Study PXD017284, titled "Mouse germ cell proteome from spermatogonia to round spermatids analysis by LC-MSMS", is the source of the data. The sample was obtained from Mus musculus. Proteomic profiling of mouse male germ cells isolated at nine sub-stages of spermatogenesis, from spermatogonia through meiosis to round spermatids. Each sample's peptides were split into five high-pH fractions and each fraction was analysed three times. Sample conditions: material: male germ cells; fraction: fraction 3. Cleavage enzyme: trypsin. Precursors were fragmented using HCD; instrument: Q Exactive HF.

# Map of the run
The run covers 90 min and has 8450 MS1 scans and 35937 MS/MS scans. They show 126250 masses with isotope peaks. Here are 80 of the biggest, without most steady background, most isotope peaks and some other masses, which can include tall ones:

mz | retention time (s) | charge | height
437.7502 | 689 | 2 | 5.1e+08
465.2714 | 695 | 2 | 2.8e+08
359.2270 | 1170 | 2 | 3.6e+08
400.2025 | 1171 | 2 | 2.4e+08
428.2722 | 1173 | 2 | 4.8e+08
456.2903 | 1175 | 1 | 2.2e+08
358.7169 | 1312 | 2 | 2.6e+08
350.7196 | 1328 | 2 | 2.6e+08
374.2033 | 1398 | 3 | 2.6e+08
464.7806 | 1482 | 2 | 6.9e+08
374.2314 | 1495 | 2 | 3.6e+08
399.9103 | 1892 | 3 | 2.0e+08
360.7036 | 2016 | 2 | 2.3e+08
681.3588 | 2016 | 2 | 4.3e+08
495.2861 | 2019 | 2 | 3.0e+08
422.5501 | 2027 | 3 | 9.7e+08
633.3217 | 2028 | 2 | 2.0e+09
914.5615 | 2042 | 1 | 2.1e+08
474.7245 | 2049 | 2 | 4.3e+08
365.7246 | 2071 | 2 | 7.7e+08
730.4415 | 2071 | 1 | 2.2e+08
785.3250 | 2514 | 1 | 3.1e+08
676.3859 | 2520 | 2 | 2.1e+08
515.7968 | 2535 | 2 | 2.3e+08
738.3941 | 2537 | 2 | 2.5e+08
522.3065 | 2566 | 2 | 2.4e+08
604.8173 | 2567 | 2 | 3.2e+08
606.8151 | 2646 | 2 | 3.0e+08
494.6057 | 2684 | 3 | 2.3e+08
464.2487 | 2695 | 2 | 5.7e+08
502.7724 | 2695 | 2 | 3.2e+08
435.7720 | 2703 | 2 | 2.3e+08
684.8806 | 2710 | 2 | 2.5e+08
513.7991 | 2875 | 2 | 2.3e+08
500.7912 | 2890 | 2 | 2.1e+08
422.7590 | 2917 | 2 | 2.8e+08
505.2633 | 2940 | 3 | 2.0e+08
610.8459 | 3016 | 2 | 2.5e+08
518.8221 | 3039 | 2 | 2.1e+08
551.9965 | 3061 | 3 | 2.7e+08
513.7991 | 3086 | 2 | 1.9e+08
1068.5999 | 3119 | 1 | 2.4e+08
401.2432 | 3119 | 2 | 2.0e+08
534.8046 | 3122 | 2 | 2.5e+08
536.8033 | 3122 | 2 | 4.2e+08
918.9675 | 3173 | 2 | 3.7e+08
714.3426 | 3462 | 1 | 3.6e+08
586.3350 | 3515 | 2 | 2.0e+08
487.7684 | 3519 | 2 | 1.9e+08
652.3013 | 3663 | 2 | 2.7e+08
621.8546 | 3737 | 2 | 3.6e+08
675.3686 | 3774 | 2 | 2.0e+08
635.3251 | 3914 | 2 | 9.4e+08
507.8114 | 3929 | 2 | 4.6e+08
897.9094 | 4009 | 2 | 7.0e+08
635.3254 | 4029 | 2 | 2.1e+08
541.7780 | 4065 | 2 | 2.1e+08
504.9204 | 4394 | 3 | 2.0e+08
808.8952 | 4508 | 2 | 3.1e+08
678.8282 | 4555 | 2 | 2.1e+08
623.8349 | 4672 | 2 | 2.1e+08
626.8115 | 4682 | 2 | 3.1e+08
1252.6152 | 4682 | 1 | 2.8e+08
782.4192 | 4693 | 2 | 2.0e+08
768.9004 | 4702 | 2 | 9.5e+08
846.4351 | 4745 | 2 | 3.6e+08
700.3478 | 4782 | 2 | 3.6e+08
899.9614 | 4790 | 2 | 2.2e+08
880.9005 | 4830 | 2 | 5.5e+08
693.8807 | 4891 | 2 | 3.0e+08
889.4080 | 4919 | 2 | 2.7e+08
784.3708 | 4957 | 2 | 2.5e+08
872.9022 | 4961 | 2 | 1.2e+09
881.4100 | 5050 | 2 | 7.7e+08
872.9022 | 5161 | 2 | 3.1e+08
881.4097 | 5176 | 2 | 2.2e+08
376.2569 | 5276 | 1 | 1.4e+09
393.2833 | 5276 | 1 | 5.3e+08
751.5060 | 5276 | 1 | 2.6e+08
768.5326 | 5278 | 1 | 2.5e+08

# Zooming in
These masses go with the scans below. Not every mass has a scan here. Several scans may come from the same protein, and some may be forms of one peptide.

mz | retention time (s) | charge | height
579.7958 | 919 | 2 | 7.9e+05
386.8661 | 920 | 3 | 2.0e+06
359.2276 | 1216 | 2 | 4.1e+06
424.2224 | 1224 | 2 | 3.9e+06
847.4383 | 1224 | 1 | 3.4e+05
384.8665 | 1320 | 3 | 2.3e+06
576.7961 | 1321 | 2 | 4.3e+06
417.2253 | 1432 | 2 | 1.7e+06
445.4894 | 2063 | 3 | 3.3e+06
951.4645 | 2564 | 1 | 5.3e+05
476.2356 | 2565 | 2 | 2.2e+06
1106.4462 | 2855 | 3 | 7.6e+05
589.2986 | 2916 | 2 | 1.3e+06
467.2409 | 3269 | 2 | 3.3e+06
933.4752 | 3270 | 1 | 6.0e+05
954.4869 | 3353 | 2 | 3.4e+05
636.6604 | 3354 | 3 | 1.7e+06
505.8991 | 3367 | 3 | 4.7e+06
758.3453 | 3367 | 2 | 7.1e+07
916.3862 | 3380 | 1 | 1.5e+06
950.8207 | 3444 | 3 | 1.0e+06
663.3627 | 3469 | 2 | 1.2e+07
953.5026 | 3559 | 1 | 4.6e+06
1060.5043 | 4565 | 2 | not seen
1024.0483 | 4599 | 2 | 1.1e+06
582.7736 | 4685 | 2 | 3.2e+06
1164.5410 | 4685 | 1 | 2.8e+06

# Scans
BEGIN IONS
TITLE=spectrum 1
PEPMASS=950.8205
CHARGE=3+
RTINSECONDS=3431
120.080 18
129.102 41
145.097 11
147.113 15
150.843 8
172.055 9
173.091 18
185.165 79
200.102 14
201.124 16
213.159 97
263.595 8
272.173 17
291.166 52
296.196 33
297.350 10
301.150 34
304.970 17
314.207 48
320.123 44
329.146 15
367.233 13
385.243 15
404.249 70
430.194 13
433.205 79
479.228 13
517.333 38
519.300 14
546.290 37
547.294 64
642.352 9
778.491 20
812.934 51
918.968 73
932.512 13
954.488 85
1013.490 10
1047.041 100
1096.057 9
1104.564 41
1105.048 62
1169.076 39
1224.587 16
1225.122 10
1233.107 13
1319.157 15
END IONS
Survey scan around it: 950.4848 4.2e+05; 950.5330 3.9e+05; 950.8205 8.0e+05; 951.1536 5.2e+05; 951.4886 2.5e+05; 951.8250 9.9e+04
Leading candidate: IVTAQEN[+0.9840]GKAPDVQTVAGEVMGPQRPR isolated at M+1 (90%)
Protein: WD repeat-containing protein 44 (Wdr44, Q6NVE8)
Explained peaks:
  145.097 internal-TA-CO
  173.091 internal-TA
  185.165 a2
  200.102 internal-AQ
  201.124 internal-VT
  213.159 b2
  272.173 y2
  296.196 b3-H2O
  301.150 internal-TAQ
  314.207 b3
  329.146 internal-AQE
  367.233 b4-H2O
  385.243 b4
  430.194 internal-TAQE
  642.352 b6
  812.934 y15 2+
  918.968 y17 2+
  954.488 y18 2+
  1047.041 y20 2+
  1096.057 y21-NH3 2+
  1104.564 y21 2+
  1169.076 y22 2+
  1224.587 y23-NH3 2+
  1233.107 y23 2+
  1319.157 y25 2+

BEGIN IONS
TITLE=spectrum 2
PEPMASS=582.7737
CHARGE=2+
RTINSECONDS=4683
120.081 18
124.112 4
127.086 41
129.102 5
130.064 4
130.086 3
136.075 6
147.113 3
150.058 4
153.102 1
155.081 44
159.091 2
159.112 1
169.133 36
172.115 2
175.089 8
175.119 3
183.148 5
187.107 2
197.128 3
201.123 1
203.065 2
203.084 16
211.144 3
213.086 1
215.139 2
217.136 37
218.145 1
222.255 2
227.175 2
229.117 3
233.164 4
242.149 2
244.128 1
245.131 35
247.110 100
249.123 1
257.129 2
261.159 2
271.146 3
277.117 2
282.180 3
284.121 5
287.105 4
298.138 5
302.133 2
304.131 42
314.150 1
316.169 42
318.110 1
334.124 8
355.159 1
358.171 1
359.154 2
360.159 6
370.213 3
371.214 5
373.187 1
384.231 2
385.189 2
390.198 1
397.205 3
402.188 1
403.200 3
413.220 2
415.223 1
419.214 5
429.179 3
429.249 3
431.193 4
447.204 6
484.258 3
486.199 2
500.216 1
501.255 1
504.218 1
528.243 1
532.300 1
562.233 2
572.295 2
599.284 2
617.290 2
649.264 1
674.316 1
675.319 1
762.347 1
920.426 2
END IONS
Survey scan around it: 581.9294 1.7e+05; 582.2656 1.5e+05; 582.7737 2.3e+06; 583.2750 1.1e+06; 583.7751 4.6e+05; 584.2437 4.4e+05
Leading candidate: LMAMIDSVGPM (99%)
Protein: Testis-expressed protein 101 (Tex101, Q9JMI7)
Explained peaks:
  127.086 internal-GP-CO
  150.058 y1
  155.081 internal-GP
  159.112 internal-SV-CO
  175.089 internal-MA-CO
  187.107 internal-SV
  201.123 internal-ID-CO
  203.065 internal-DS
  203.084 internal-MA
  217.136 a2
  229.117 internal-ID
  244.128 internal-SVG
  245.131 b2
  247.110 y2
  284.121 internal-DSV-H2O
  302.133 internal-DSV
  304.131 y3
  316.169 b3
  334.124 internal-MAM
  359.154 internal-DSVG
  360.159 internal-MID
  385.189 y4-H2O
  403.200 y4
  419.214 a4
  431.193 internal-AMID
  447.204 b4
  675.319 b6
  762.347 b7
  920.426 y9

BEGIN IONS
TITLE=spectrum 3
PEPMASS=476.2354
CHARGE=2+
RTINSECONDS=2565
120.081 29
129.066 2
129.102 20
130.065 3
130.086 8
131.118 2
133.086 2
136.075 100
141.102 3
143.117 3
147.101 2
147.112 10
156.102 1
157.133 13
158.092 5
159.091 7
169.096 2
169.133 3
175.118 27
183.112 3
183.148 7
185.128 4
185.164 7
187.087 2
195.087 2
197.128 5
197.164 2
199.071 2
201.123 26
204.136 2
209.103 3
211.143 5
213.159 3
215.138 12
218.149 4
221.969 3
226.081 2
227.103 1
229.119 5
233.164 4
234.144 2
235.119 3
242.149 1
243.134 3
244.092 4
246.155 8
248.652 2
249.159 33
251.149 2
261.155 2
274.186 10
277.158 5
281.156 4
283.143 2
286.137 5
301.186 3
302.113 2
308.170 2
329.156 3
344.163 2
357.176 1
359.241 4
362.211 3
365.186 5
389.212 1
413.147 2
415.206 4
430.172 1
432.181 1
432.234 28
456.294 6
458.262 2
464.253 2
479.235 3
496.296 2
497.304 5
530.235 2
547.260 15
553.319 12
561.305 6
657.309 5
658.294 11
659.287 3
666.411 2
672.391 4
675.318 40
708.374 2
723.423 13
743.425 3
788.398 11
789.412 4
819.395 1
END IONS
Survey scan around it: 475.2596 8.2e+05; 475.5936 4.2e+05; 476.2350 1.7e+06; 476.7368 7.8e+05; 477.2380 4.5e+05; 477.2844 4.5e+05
Leading candidate: YLQDWAR (99%)
Protein: LYR motif-containing protein 2 (Lyrm2, Q8R033)
Explained peaks:
  136.075 imm. Y
  158.092 y1-NH3
  159.091 imm. W
  175.118 y1
  242.149 internal-LQ
  244.092 internal-QD
  246.155 y2
  249.159 a2
  302.113 internal-DW
  329.156 y5-H2O 2+
  357.176 internal-LQD
  415.206 y3-NH3
  430.172 internal-QDW
  432.234 y3
  530.235 y4-NH3
  547.260 y4
  657.309 y5-H2O
  658.294 y5-NH3
  675.318 y5
  788.398 y6
Apparently also in the isolation window: DLGLGHLAR/2 at m/z 476.27, with b2 229.119, b3 286.137, y3 359.241, y4 496.296, y5 553.319, y7 723.423

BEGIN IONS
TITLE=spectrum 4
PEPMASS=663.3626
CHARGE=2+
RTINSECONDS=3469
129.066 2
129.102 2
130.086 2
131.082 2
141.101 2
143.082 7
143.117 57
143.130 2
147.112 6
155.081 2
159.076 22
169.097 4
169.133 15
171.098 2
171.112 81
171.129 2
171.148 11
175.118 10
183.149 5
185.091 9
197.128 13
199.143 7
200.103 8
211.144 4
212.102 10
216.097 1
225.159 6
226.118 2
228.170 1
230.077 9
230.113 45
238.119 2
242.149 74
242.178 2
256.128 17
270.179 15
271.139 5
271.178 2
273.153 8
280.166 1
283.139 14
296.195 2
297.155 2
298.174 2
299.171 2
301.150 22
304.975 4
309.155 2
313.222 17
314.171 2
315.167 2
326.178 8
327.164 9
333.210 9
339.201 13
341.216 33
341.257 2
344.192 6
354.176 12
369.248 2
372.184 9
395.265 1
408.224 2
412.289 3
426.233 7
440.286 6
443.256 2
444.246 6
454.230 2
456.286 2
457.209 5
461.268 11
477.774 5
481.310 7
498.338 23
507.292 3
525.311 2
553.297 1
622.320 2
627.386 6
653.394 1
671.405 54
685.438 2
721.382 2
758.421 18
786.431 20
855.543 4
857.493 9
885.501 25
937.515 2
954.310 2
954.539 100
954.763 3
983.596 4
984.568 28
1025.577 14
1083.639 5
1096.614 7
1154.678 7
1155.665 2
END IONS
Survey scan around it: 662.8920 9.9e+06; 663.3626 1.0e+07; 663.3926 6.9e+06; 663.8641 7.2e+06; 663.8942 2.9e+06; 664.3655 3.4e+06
Leading candidate: TGAAAPVMEPILR (99%)
Protein: DMRT-like family C1c1 (Dmrtc1c2, Q9D410)
Explained peaks:
  131.082 a2
  159.076 b2
  175.118 y1
  200.103 internal-GAA
  212.102 b3-H2O
  230.113 b3
  271.139 internal-GAAA
  271.178 y2-NH3
  273.153 a4
  283.139 b4-H2O
  301.150 b4
  339.201 internal-AAPV
  344.192 a5
  354.176 b5-H2O
  372.184 b5
  457.209 internal-PVME
  477.774 y8 2+
  481.310 y4-NH3
  498.338 y4
  627.386 y5
  758.421 y6
  857.493 y7
  937.515 y8-NH3
  954.539 y8
  1025.577 y9
  1096.614 y10

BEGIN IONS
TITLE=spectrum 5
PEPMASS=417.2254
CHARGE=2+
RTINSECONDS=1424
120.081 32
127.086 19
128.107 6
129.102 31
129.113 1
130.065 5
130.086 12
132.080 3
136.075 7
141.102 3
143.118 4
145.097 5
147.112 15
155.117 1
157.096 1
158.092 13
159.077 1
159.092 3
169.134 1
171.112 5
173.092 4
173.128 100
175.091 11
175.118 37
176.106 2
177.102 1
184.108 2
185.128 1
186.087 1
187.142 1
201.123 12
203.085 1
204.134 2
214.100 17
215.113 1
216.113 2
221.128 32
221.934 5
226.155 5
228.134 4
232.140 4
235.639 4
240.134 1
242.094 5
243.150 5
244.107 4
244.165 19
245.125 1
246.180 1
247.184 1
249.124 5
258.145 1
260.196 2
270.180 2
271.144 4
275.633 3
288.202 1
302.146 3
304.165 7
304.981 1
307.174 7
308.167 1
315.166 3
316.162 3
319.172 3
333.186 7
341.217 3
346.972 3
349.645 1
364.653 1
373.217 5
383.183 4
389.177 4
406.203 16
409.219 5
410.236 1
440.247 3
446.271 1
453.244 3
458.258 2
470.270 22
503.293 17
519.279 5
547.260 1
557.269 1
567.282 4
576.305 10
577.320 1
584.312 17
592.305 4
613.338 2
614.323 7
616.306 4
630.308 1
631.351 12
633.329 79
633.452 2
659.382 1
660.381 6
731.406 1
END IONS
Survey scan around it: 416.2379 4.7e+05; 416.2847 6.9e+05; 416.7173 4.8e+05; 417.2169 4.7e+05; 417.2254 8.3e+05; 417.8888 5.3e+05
Leading candidate: SLGGLSGSR (99%)
Protein: RUN domain-containing protein 3B (Rundc3b, Q6PDC0)
Explained peaks:
  129.113 imm. R
  158.092 y1-NH3
  173.128 a2
  175.118 y1
  201.123 b2
  228.134 internal-LGG
  240.134 b3-H2O
  245.125 y2-NH3
  258.145 b3
  302.146 y3-NH3
  308.167 y7-H2O 2+
  315.166 b4
  319.172 y3
  341.217 internal-LGGL
  389.177 y4-NH3
  406.203 y4
  410.236 b5-H2O
  519.279 y5
  576.305 y6
  616.306 y7-NH3
  633.329 y7

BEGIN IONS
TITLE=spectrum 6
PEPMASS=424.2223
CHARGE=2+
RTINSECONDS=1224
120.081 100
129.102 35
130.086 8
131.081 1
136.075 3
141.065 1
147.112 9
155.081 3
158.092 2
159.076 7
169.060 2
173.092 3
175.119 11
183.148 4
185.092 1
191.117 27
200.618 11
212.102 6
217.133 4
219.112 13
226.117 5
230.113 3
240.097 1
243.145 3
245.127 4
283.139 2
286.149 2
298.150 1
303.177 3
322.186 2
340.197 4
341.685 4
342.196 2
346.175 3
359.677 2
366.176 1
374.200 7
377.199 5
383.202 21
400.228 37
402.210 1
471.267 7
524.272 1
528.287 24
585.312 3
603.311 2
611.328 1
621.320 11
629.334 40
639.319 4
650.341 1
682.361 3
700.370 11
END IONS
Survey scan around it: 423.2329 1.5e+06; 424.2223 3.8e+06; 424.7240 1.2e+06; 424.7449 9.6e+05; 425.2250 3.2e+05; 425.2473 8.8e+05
Leading candidate: FATGAPGAR (99%)
Protein: E3 ubiquitin-protein ligase TM129 (Tmem129, Q8K304)
Explained peaks:
  120.081 imm. F
  131.081 internal-TG-CO
  141.065 internal-TG-H2O
  155.081 internal-PG
  158.092 y1-NH3
  159.076 internal-TG
  173.092 internal-AT
  175.119 y1
  191.117 a2
  200.618 y4 2+
  212.102 internal-ATG-H2O
  219.112 b2
  226.117 internal-GAP
  230.113 internal-ATG
  283.139 internal-GAPG
  286.149 y3-NH3
  303.177 y3
  341.685 y8-H2O 2+
  383.202 y4-NH3
  400.228 y4
  471.267 y5
  528.287 y6
  611.328 y7-H2O
  629.334 y7
  682.361 y8-H2O
  700.370 y8

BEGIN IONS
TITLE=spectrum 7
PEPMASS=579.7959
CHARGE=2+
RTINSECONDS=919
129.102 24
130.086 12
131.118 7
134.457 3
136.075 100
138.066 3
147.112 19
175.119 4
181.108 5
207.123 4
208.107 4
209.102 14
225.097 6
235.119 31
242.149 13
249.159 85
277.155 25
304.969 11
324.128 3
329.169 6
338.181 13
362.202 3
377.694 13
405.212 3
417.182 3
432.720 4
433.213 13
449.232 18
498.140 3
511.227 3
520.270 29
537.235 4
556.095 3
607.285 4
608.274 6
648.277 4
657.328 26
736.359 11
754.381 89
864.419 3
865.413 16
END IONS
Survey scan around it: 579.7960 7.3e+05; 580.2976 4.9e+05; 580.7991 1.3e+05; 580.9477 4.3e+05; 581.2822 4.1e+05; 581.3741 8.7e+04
Leading candidate: YLQPHASSGAK (99%)
Protein: WD repeat-containing protein 48 (Wdr48, Q8BH57)
Explained peaks:
  129.102 y1-H2O
  130.086 y1-NH3
  136.075 imm. Y
  147.112 y1
  181.108 internal-HA-CO
  207.123 internal-PH-CO
  209.102 internal-HA
  235.119 internal-PH
  242.149 internal-LQ
  249.159 a2
  277.155 b2
  329.169 y7 2+
  362.202 y4
  377.694 y8 2+
  405.212 b3
  432.720 y9-H2O 2+
  433.213 y9-NH3 2+
  449.232 y5
  520.270 y6
  537.235 internal-PHASSG
  657.328 y7
  754.381 y8
  865.413 y9-NH3

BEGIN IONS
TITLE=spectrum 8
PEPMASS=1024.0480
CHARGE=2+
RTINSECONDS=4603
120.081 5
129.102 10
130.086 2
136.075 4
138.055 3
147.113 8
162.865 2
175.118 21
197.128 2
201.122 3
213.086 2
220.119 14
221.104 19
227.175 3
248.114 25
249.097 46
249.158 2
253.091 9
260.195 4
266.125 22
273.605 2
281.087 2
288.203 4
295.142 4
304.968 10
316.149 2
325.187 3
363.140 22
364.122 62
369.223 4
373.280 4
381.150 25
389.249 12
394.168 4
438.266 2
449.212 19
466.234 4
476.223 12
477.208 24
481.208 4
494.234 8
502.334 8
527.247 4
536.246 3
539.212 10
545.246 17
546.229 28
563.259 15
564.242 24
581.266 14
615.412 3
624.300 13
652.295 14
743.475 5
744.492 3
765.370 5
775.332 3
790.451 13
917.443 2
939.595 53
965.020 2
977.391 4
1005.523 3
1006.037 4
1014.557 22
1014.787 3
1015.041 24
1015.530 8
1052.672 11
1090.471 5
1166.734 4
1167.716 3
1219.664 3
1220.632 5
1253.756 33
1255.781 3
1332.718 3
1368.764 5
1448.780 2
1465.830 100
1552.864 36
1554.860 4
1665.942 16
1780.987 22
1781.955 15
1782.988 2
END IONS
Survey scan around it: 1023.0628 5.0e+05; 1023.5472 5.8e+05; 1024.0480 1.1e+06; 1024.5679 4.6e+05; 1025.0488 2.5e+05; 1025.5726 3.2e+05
Leading candidate: QHDLSPDSNLPVQLLTIR isolated at M+1 (99%)
Protein: E3 ubiquitin-protein ligase TM129 (Tmem129, Q8K304)
Explained peaks:
  175.118 y1
  197.128 internal-PV
  201.122 internal-LS
  213.086 internal-PD
  227.175 internal-LL
  248.114 b2-H2O
  249.097 b2-NH3
  253.091 internal-HD
  266.125 b2
  288.203 y2
  316.149 internal-DLS
  325.187 internal-NLP
  363.140 b3-H2O
  364.122 b3-NH3
  381.150 b3
  389.249 y3
  476.223 b4-H2O
  477.208 b4-NH3
  494.234 b4
  502.334 y4
  527.247 internal-PDSNL
  545.246 b10-H2O 2+
  563.259 b5-H2O
  564.242 b5-NH3
  581.266 b5
  615.412 y5
  624.300 internal-PDSNLP
  743.475 y6
  775.332 b7-H2O
  939.595 y8
  977.391 b9-NH3
  1014.557 prec-H2O 2+
  1015.041 prec-NH3 2+
  1052.672 y9
  1090.471 b10-NH3
  1166.734 y10
  1253.756 y11
  1368.764 y12
  1465.830 y13
  1552.864 y14
  1665.942 y15
  1780.987 y16

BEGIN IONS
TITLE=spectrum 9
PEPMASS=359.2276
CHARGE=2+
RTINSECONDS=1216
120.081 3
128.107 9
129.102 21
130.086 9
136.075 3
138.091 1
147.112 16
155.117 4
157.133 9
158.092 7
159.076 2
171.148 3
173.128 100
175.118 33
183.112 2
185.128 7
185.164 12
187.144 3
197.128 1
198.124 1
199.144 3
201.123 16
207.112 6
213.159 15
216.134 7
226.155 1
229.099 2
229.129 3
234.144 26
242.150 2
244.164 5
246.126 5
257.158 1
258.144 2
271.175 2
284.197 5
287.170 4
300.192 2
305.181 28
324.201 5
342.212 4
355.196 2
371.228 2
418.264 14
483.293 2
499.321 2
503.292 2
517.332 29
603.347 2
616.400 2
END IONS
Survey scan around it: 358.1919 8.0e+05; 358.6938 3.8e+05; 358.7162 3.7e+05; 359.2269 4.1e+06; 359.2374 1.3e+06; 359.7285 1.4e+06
Leading candidate: TVVLASK (99%)
Protein: Testis-expressed protein 101 (Tex101, Q9JMI7)
Explained peaks:
  129.102 y1-H2O
  130.086 y1-NH3
  147.112 y1
  157.133 internal-LA-CO
  159.076 internal-AS
  171.148 internal-VV-CO
  173.128 a2
  183.112 b2-H2O
  185.128 internal-LA
  185.164 internal-VL-CO
  199.144 internal-VV
  201.123 b2
  213.159 internal-VL
  216.134 y2-H2O
  234.144 y2
  284.197 internal-VLA
  287.170 y3-H2O
  300.192 b3
  305.181 y3
  371.228 internal-VLAS
  418.264 y4
  499.321 y5-H2O
  517.332 y5
  616.400 y6

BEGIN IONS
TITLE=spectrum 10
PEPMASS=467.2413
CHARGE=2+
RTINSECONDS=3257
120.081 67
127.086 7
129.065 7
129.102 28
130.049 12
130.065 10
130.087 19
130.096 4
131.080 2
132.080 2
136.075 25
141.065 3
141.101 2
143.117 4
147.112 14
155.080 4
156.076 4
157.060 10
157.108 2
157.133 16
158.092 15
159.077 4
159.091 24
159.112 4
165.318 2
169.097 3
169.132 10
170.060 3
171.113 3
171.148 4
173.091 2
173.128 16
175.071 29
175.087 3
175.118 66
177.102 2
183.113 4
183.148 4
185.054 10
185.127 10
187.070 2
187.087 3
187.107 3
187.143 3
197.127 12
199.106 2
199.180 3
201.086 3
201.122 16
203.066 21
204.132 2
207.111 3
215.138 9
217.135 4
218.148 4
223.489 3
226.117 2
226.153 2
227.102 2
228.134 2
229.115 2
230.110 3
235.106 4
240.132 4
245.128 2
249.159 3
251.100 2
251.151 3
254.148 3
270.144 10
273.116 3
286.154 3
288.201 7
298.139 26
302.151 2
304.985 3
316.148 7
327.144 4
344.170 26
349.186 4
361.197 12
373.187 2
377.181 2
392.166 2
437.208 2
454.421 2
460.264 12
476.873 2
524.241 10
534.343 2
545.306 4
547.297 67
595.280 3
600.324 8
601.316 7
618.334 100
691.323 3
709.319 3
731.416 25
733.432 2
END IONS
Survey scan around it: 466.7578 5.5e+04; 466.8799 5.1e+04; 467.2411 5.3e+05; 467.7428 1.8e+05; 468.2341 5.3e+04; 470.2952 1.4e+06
Leading candidate: DSLASVWR (99%)
Protein: Testis-expressed protein 101 (Tex101, Q9JMI7)
Explained peaks:
  131.080 internal-AS-CO
  141.065 internal-AS-H2O
  157.108 y1-H2O
  157.133 internal-LA-CO
  158.092 y1-NH3
  159.077 internal-AS
  159.091 imm. W
  159.112 internal-SV-CO
  169.097 internal-SV-H2O
  173.128 internal-SL-CO
  175.071 a2
  175.118 y1
  183.113 internal-SL-H2O
  185.054 b2-H2O
  185.127 internal-LA
  187.107 internal-SV
  201.122 internal-SL
  203.066 b2
  286.154 internal-VW
  298.139 b3-H2O
  316.148 b3
  344.170 y2-NH3
  361.197 y2
  373.187 internal-SVW
  460.264 y3
  547.297 y4
  600.324 y5-H2O
  618.334 y5
  731.416 y6

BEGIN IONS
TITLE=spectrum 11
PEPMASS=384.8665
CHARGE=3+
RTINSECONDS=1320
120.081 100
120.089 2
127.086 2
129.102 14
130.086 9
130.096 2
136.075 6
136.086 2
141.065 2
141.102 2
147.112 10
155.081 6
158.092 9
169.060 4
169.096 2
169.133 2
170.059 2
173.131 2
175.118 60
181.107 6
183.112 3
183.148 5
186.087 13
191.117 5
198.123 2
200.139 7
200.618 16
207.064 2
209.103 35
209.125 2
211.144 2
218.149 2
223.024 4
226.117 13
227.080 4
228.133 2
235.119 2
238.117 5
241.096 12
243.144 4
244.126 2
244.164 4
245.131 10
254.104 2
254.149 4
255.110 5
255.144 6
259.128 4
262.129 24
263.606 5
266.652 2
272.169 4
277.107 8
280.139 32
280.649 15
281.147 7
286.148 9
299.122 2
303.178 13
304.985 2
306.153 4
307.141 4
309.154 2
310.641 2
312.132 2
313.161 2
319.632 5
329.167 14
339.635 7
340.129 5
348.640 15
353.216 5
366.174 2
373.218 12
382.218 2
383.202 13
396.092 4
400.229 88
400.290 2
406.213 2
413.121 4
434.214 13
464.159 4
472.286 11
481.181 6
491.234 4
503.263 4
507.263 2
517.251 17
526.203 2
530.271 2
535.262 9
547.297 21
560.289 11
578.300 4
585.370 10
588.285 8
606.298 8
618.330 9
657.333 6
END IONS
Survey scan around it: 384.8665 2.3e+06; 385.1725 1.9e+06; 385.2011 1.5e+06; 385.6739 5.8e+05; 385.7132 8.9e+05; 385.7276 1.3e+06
Leading candidate: HAAPGTAFPQR (99%)
Protein: Coiled-coil domain-containing protein 117 (Ccdc117, Q6PB51)
Explained peaks:
  120.081 imm. F
  127.086 internal-PG-CO
  141.102 internal-AP-CO
  155.081 internal-PG
  158.092 y1-NH3
  169.096 internal-AP
  175.118 y1
  181.107 a2
  198.123 internal-PQ-CO
  200.618 y3 2+
  209.103 b2
  226.117 internal-PQ
  259.128 b6-H2O 2+
  262.129 b3-H2O
  280.139 b3
  286.148 y2-NH3
  303.178 y2
  382.218 y3-H2O
  383.202 y3-NH3
  400.229 y3
  434.214 b5
  507.263 a6
  517.251 b6-H2O
  530.271 y4-NH3
  535.262 b6
  547.297 y4
  578.300 a7
  588.285 b7-H2O
  606.298 b7
  618.330 y5

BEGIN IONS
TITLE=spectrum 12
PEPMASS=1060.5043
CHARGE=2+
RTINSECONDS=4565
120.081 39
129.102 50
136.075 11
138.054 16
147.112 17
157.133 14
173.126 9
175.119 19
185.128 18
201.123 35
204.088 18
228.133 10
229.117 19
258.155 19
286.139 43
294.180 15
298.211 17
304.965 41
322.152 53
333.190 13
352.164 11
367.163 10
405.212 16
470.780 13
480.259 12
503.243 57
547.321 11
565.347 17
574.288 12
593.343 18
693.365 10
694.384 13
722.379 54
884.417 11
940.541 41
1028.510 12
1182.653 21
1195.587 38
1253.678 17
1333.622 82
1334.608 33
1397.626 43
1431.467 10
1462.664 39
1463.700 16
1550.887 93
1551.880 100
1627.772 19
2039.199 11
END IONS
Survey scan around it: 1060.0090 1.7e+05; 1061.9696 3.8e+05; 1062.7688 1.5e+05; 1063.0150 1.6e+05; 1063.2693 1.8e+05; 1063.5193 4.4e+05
Leading candidate: KGFFIEPTVFSNVTDDM[+15.9949]R isolated at M+1 (85%); else something else (15%)
Protein: Retinal dehydrogenase 2 (Aldh1a2, Q62148)
Explained peaks:
  120.081 imm. F
  175.119 y1
  258.155 y2-CH4SO
  322.152 y2
  333.190 b3
  352.164 internal-GFF
  480.259 b4
  565.347 a5
  593.343 b5
  722.379 b6
  1253.678 b11
  1397.626 y12

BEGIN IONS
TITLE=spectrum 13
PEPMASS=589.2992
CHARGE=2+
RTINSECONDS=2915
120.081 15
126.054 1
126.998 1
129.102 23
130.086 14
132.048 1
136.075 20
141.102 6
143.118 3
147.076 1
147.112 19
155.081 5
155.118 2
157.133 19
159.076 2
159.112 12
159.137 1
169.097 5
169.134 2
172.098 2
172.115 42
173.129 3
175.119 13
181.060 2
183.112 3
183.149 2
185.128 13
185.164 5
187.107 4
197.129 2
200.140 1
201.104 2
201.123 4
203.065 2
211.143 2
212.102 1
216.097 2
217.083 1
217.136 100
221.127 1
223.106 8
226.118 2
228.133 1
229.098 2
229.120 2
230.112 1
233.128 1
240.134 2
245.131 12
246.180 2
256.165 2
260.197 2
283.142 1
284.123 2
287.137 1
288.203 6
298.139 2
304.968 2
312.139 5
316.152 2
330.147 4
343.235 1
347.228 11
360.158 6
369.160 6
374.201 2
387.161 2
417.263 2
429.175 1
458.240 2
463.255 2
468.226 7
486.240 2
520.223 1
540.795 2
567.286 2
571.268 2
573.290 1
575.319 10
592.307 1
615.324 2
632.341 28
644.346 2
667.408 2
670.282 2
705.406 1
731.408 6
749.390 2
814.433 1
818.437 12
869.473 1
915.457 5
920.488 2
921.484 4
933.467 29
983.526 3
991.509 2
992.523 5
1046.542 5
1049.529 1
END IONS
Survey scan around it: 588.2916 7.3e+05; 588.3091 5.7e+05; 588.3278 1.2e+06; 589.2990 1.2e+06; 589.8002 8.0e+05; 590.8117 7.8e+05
Leading candidate: MIDSVGPMTVK (99%)
Protein: Testis-expressed protein 101 (Tex101, Q9JMI7)
Explained peaks:
  129.102 y1-H2O
  130.086 y1-NH3
  147.112 y1
  155.081 internal-GP
  159.112 internal-SV-CO
  169.097 internal-SV-H2O
  173.129 internal-TV-CO
  183.112 internal-TV-H2O
  187.107 internal-SV
  201.104 internal-PM-CO
  201.123 internal-TV
  203.065 internal-DS
  217.136 a2
  229.098 internal-PM
  245.131 b2
  246.180 y2
  298.139 internal-IDS-H2O
  312.139 internal-PMT-H2O
  316.152 internal-IDS
  330.147 internal-PMT
  347.228 y3
  360.158 b3
  429.175 b4-H2O
  575.319 y5
  632.341 y6
  731.408 y7
  818.437 y8
  915.457 y9-H2O
  933.467 y9
  1046.542 y10

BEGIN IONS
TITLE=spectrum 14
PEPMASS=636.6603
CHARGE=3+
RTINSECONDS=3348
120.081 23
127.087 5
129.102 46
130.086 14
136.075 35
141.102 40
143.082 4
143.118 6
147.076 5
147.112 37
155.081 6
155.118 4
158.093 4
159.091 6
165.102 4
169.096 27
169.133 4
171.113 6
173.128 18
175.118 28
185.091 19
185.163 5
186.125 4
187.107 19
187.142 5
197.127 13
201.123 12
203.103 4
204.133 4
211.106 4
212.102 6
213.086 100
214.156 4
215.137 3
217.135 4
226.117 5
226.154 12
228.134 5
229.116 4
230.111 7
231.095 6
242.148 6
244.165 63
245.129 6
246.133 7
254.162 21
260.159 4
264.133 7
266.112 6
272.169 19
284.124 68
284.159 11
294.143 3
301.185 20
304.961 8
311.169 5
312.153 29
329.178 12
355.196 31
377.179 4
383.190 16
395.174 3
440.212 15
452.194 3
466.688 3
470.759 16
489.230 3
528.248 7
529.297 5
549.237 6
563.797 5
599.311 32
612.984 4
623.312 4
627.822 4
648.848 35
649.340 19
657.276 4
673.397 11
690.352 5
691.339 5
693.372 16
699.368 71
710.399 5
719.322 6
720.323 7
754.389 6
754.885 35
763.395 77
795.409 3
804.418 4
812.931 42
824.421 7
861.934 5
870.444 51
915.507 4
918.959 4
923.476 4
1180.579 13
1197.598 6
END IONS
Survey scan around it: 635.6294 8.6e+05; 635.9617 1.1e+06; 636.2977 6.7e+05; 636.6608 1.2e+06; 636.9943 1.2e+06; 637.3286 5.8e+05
Leading candidate: APDVQTVAGEVMGPQRPR (99%)
Protein: WD repeat-containing protein 44 (Wdr44, Q6NVE8)
Explained peaks:
  127.087 internal-GP-CO
  141.102 a2
  143.118 internal-VA-CO
  155.081 internal-GP
  158.093 y1-NH3
  169.096 b2
  171.113 internal-VA
  173.128 internal-TV-CO
  175.118 y1
  185.091 internal-PD-CO
  201.123 internal-TV
  211.106 internal-EV-H2O
  212.102 internal-QT-H2O
  213.086 internal-PD
  226.117 internal-PQ
  228.134 internal-VQ
  229.116 internal-EV
  230.111 internal-QT
  254.162 y2-H2O
  266.112 b3-H2O
  272.169 y2
  284.124 b3
  311.169 internal-VQT-H2O
  312.153 internal-PDV
  329.178 internal-VQT
  355.196 a4
  383.190 b4
  440.212 internal-PDVQ
  470.759 y8 2+
  563.797 y10 2+
  599.311 y11 2+
  612.984 y17 3+
  648.848 y12 2+
  690.352 y13-H2O 2+
  693.372 y6-NH3
  699.368 y13 2+
  710.399 y6
  754.389 y14-H2O 2+
  754.885 y14-NH3 2+
  763.395 y14 2+
  804.418 y15-NH3 2+
  812.931 y15 2+
  824.421 y7-NH3
  861.934 y16-NH3 2+
  870.444 y16 2+
  918.959 y17 2+
  923.476 y8-NH3
  1180.579 b12-H2O
  1197.598 y11

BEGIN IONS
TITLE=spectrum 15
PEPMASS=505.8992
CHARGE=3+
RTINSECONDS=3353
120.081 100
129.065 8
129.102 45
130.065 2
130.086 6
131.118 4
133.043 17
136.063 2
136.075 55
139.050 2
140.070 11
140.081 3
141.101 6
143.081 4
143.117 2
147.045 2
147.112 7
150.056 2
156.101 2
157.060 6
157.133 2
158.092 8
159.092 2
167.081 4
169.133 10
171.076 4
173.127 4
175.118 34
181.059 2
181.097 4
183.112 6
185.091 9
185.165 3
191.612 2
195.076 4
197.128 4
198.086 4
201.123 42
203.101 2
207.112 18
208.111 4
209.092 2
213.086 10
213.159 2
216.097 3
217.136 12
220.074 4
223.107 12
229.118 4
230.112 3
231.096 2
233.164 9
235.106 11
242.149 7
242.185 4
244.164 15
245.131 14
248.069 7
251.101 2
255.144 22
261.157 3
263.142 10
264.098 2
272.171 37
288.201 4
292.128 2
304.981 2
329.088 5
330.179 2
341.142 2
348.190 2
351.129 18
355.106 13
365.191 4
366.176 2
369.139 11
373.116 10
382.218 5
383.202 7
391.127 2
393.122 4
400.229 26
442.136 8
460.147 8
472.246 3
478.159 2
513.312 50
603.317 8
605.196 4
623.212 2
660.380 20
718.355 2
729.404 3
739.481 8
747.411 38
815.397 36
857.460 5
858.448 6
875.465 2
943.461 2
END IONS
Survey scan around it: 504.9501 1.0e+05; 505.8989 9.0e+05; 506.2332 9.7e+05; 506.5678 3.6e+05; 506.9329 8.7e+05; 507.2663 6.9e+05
Leading candidate: ETC[+57.0215]SYQSFLQPR (99%)
Protein: Testis-expressed protein 101 (Tex101, Q9JMI7)
Explained peaks:
  120.081 imm. F
  133.043 imm. C(cam)
  136.075 imm. Y
  158.092 y1-NH3
  175.118 y1
  198.086 internal-QS-H2O
  203.101 a2
  207.112 internal-SF-CO
  213.086 b2-H2O
  216.097 internal-QS
  220.074 internal-C[+57.0215]S-CO
  223.107 internal-SY-CO
  231.096 b2
  233.164 internal-FL-CO
  235.106 internal-SF
  242.149 internal-LQ
  248.069 internal-C[+57.0215]S
  251.101 internal-SY
  255.144 y2-NH3
  261.157 internal-FL
  272.171 y2
  292.128 internal-YQ
  330.179 internal-SFL-H2O
  348.190 internal-SFL
  373.116 b3-H2O
  382.218 y3-H2O
  383.202 y3-NH3
  391.127 b3
  400.229 y3
  460.147 b4-H2O
  478.159 b4
  513.312 y4
  623.212 b5-H2O
  660.380 y5
  729.404 y6-H2O
  747.411 y6
  857.460 y7-H2O
  858.448 y7-NH3
  875.465 y7

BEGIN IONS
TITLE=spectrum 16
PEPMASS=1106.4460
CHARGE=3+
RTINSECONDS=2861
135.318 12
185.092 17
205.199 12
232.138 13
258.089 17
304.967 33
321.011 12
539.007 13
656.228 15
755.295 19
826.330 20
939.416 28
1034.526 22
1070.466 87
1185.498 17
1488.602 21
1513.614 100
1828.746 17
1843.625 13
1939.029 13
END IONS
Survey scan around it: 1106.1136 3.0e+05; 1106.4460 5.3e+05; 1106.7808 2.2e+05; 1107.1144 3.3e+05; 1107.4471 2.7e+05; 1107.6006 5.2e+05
Leading candidate: HC[+57.0215]PTC[+57.0215]VALGSC[+57.0215]SSAPSMPC[+57.0215]AN[+0.9840]GTTQC[+57.0215]YQGR isolated at M+1 (90%)
Protein: Testis-expressed protein 101 (Tex101, Q9JMI7)
Explained peaks:
  185.092 internal-PS
  232.138 y2
  258.089 internal-C[+57.0215]P
  656.228 b5
  755.295 b6
  826.330 b7
  939.416 b8
  1070.466 y9
  1185.498 y10
  1488.602 b14
  1513.614 y13
  1828.746 y16

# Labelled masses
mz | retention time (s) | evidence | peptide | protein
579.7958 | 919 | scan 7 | YLQPHASSGAK | Wdr48
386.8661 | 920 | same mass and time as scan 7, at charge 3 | YLQPHASSGAK | Wdr48
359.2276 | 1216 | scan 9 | TVVLASK | Tex101
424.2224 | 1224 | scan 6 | FATGAPGAR | Tmem129
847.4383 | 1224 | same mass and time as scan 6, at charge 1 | FATGAPGAR | Tmem129
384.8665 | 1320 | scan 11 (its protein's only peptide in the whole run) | HAAPGTAFPQR | Ccdc117 (rests on one peptide)
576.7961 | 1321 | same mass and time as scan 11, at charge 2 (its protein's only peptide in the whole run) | HAAPGTAFPQR | Ccdc117 (rests on one peptide)
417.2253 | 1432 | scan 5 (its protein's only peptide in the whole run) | SLGGLSGSR | Rundc3b (rests on one peptide)
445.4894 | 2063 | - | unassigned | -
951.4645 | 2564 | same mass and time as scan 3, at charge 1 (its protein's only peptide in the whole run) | YLQDWAR | Lyrm2 (rests on one peptide)
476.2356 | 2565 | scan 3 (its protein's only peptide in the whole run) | YLQDWAR | Lyrm2 (rests on one peptide)
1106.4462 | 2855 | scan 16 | HC[+57.0215]PTC[+57.0215]VALGSC[+57.0215]SSAPSMPC[+57.0215]AN[+0.9840]GTTQC[+57.0215]YQGR isolated at M+1 | Tex101
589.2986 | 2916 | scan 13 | MIDSVGPMTVK | Tex101
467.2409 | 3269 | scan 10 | DSLASVWR | Tex101
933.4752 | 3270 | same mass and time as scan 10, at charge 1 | DSLASVWR | Tex101
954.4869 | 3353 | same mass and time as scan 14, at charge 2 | APDVQTVAGEVMGPQRPR | Wdr44
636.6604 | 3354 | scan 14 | APDVQTVAGEVMGPQRPR | Wdr44
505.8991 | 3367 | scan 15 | ETC[+57.0215]SYQSFLQPR | Tex101
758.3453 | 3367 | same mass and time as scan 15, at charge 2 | ETC[+57.0215]SYQSFLQPR | Tex101
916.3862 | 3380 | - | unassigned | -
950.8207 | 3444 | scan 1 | IVTAQEN[+0.9840]GKAPDVQTVAGEVMGPQRPR isolated at M+1 | Wdr44
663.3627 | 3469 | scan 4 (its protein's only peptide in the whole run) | TGAAAPVMEPILR | Dmrtc1c2 (rests on one peptide)
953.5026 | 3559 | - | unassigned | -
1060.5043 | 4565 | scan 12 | KGFFIEPTVFSNVTDDM[+15.9949]R isolated at M+1 | Aldh1a2
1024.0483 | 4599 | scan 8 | QHDLSPDSNLPVQLLTIR isolated at M+1 | Tmem129
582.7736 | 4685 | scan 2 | LMAMIDSVGPM | Tex101
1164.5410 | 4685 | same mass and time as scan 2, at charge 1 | LMAMIDSVGPM | Tex101

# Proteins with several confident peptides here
- Scans 1 and 14: 2 peptides of WD repeat-containing protein 44 (Wdr44, Q6NVE8). These scans cover residues 317-343 of its 915 residues.
- Scans 2, 9, 10, 13, 15 and 16: 6 peptides of Testis-expressed protein 101 (Tex101, Q9JMI7). These scans cover residues 73-79, 118-125, 140-169 and 194-219 of its 250 residues.
- Scans 6 and 8: 2 peptides of E3 ubiquitin-protein ligase TM129 (Tmem129, Q8K304). These scans cover residues 155-163 and 196-213 of its 362 residues.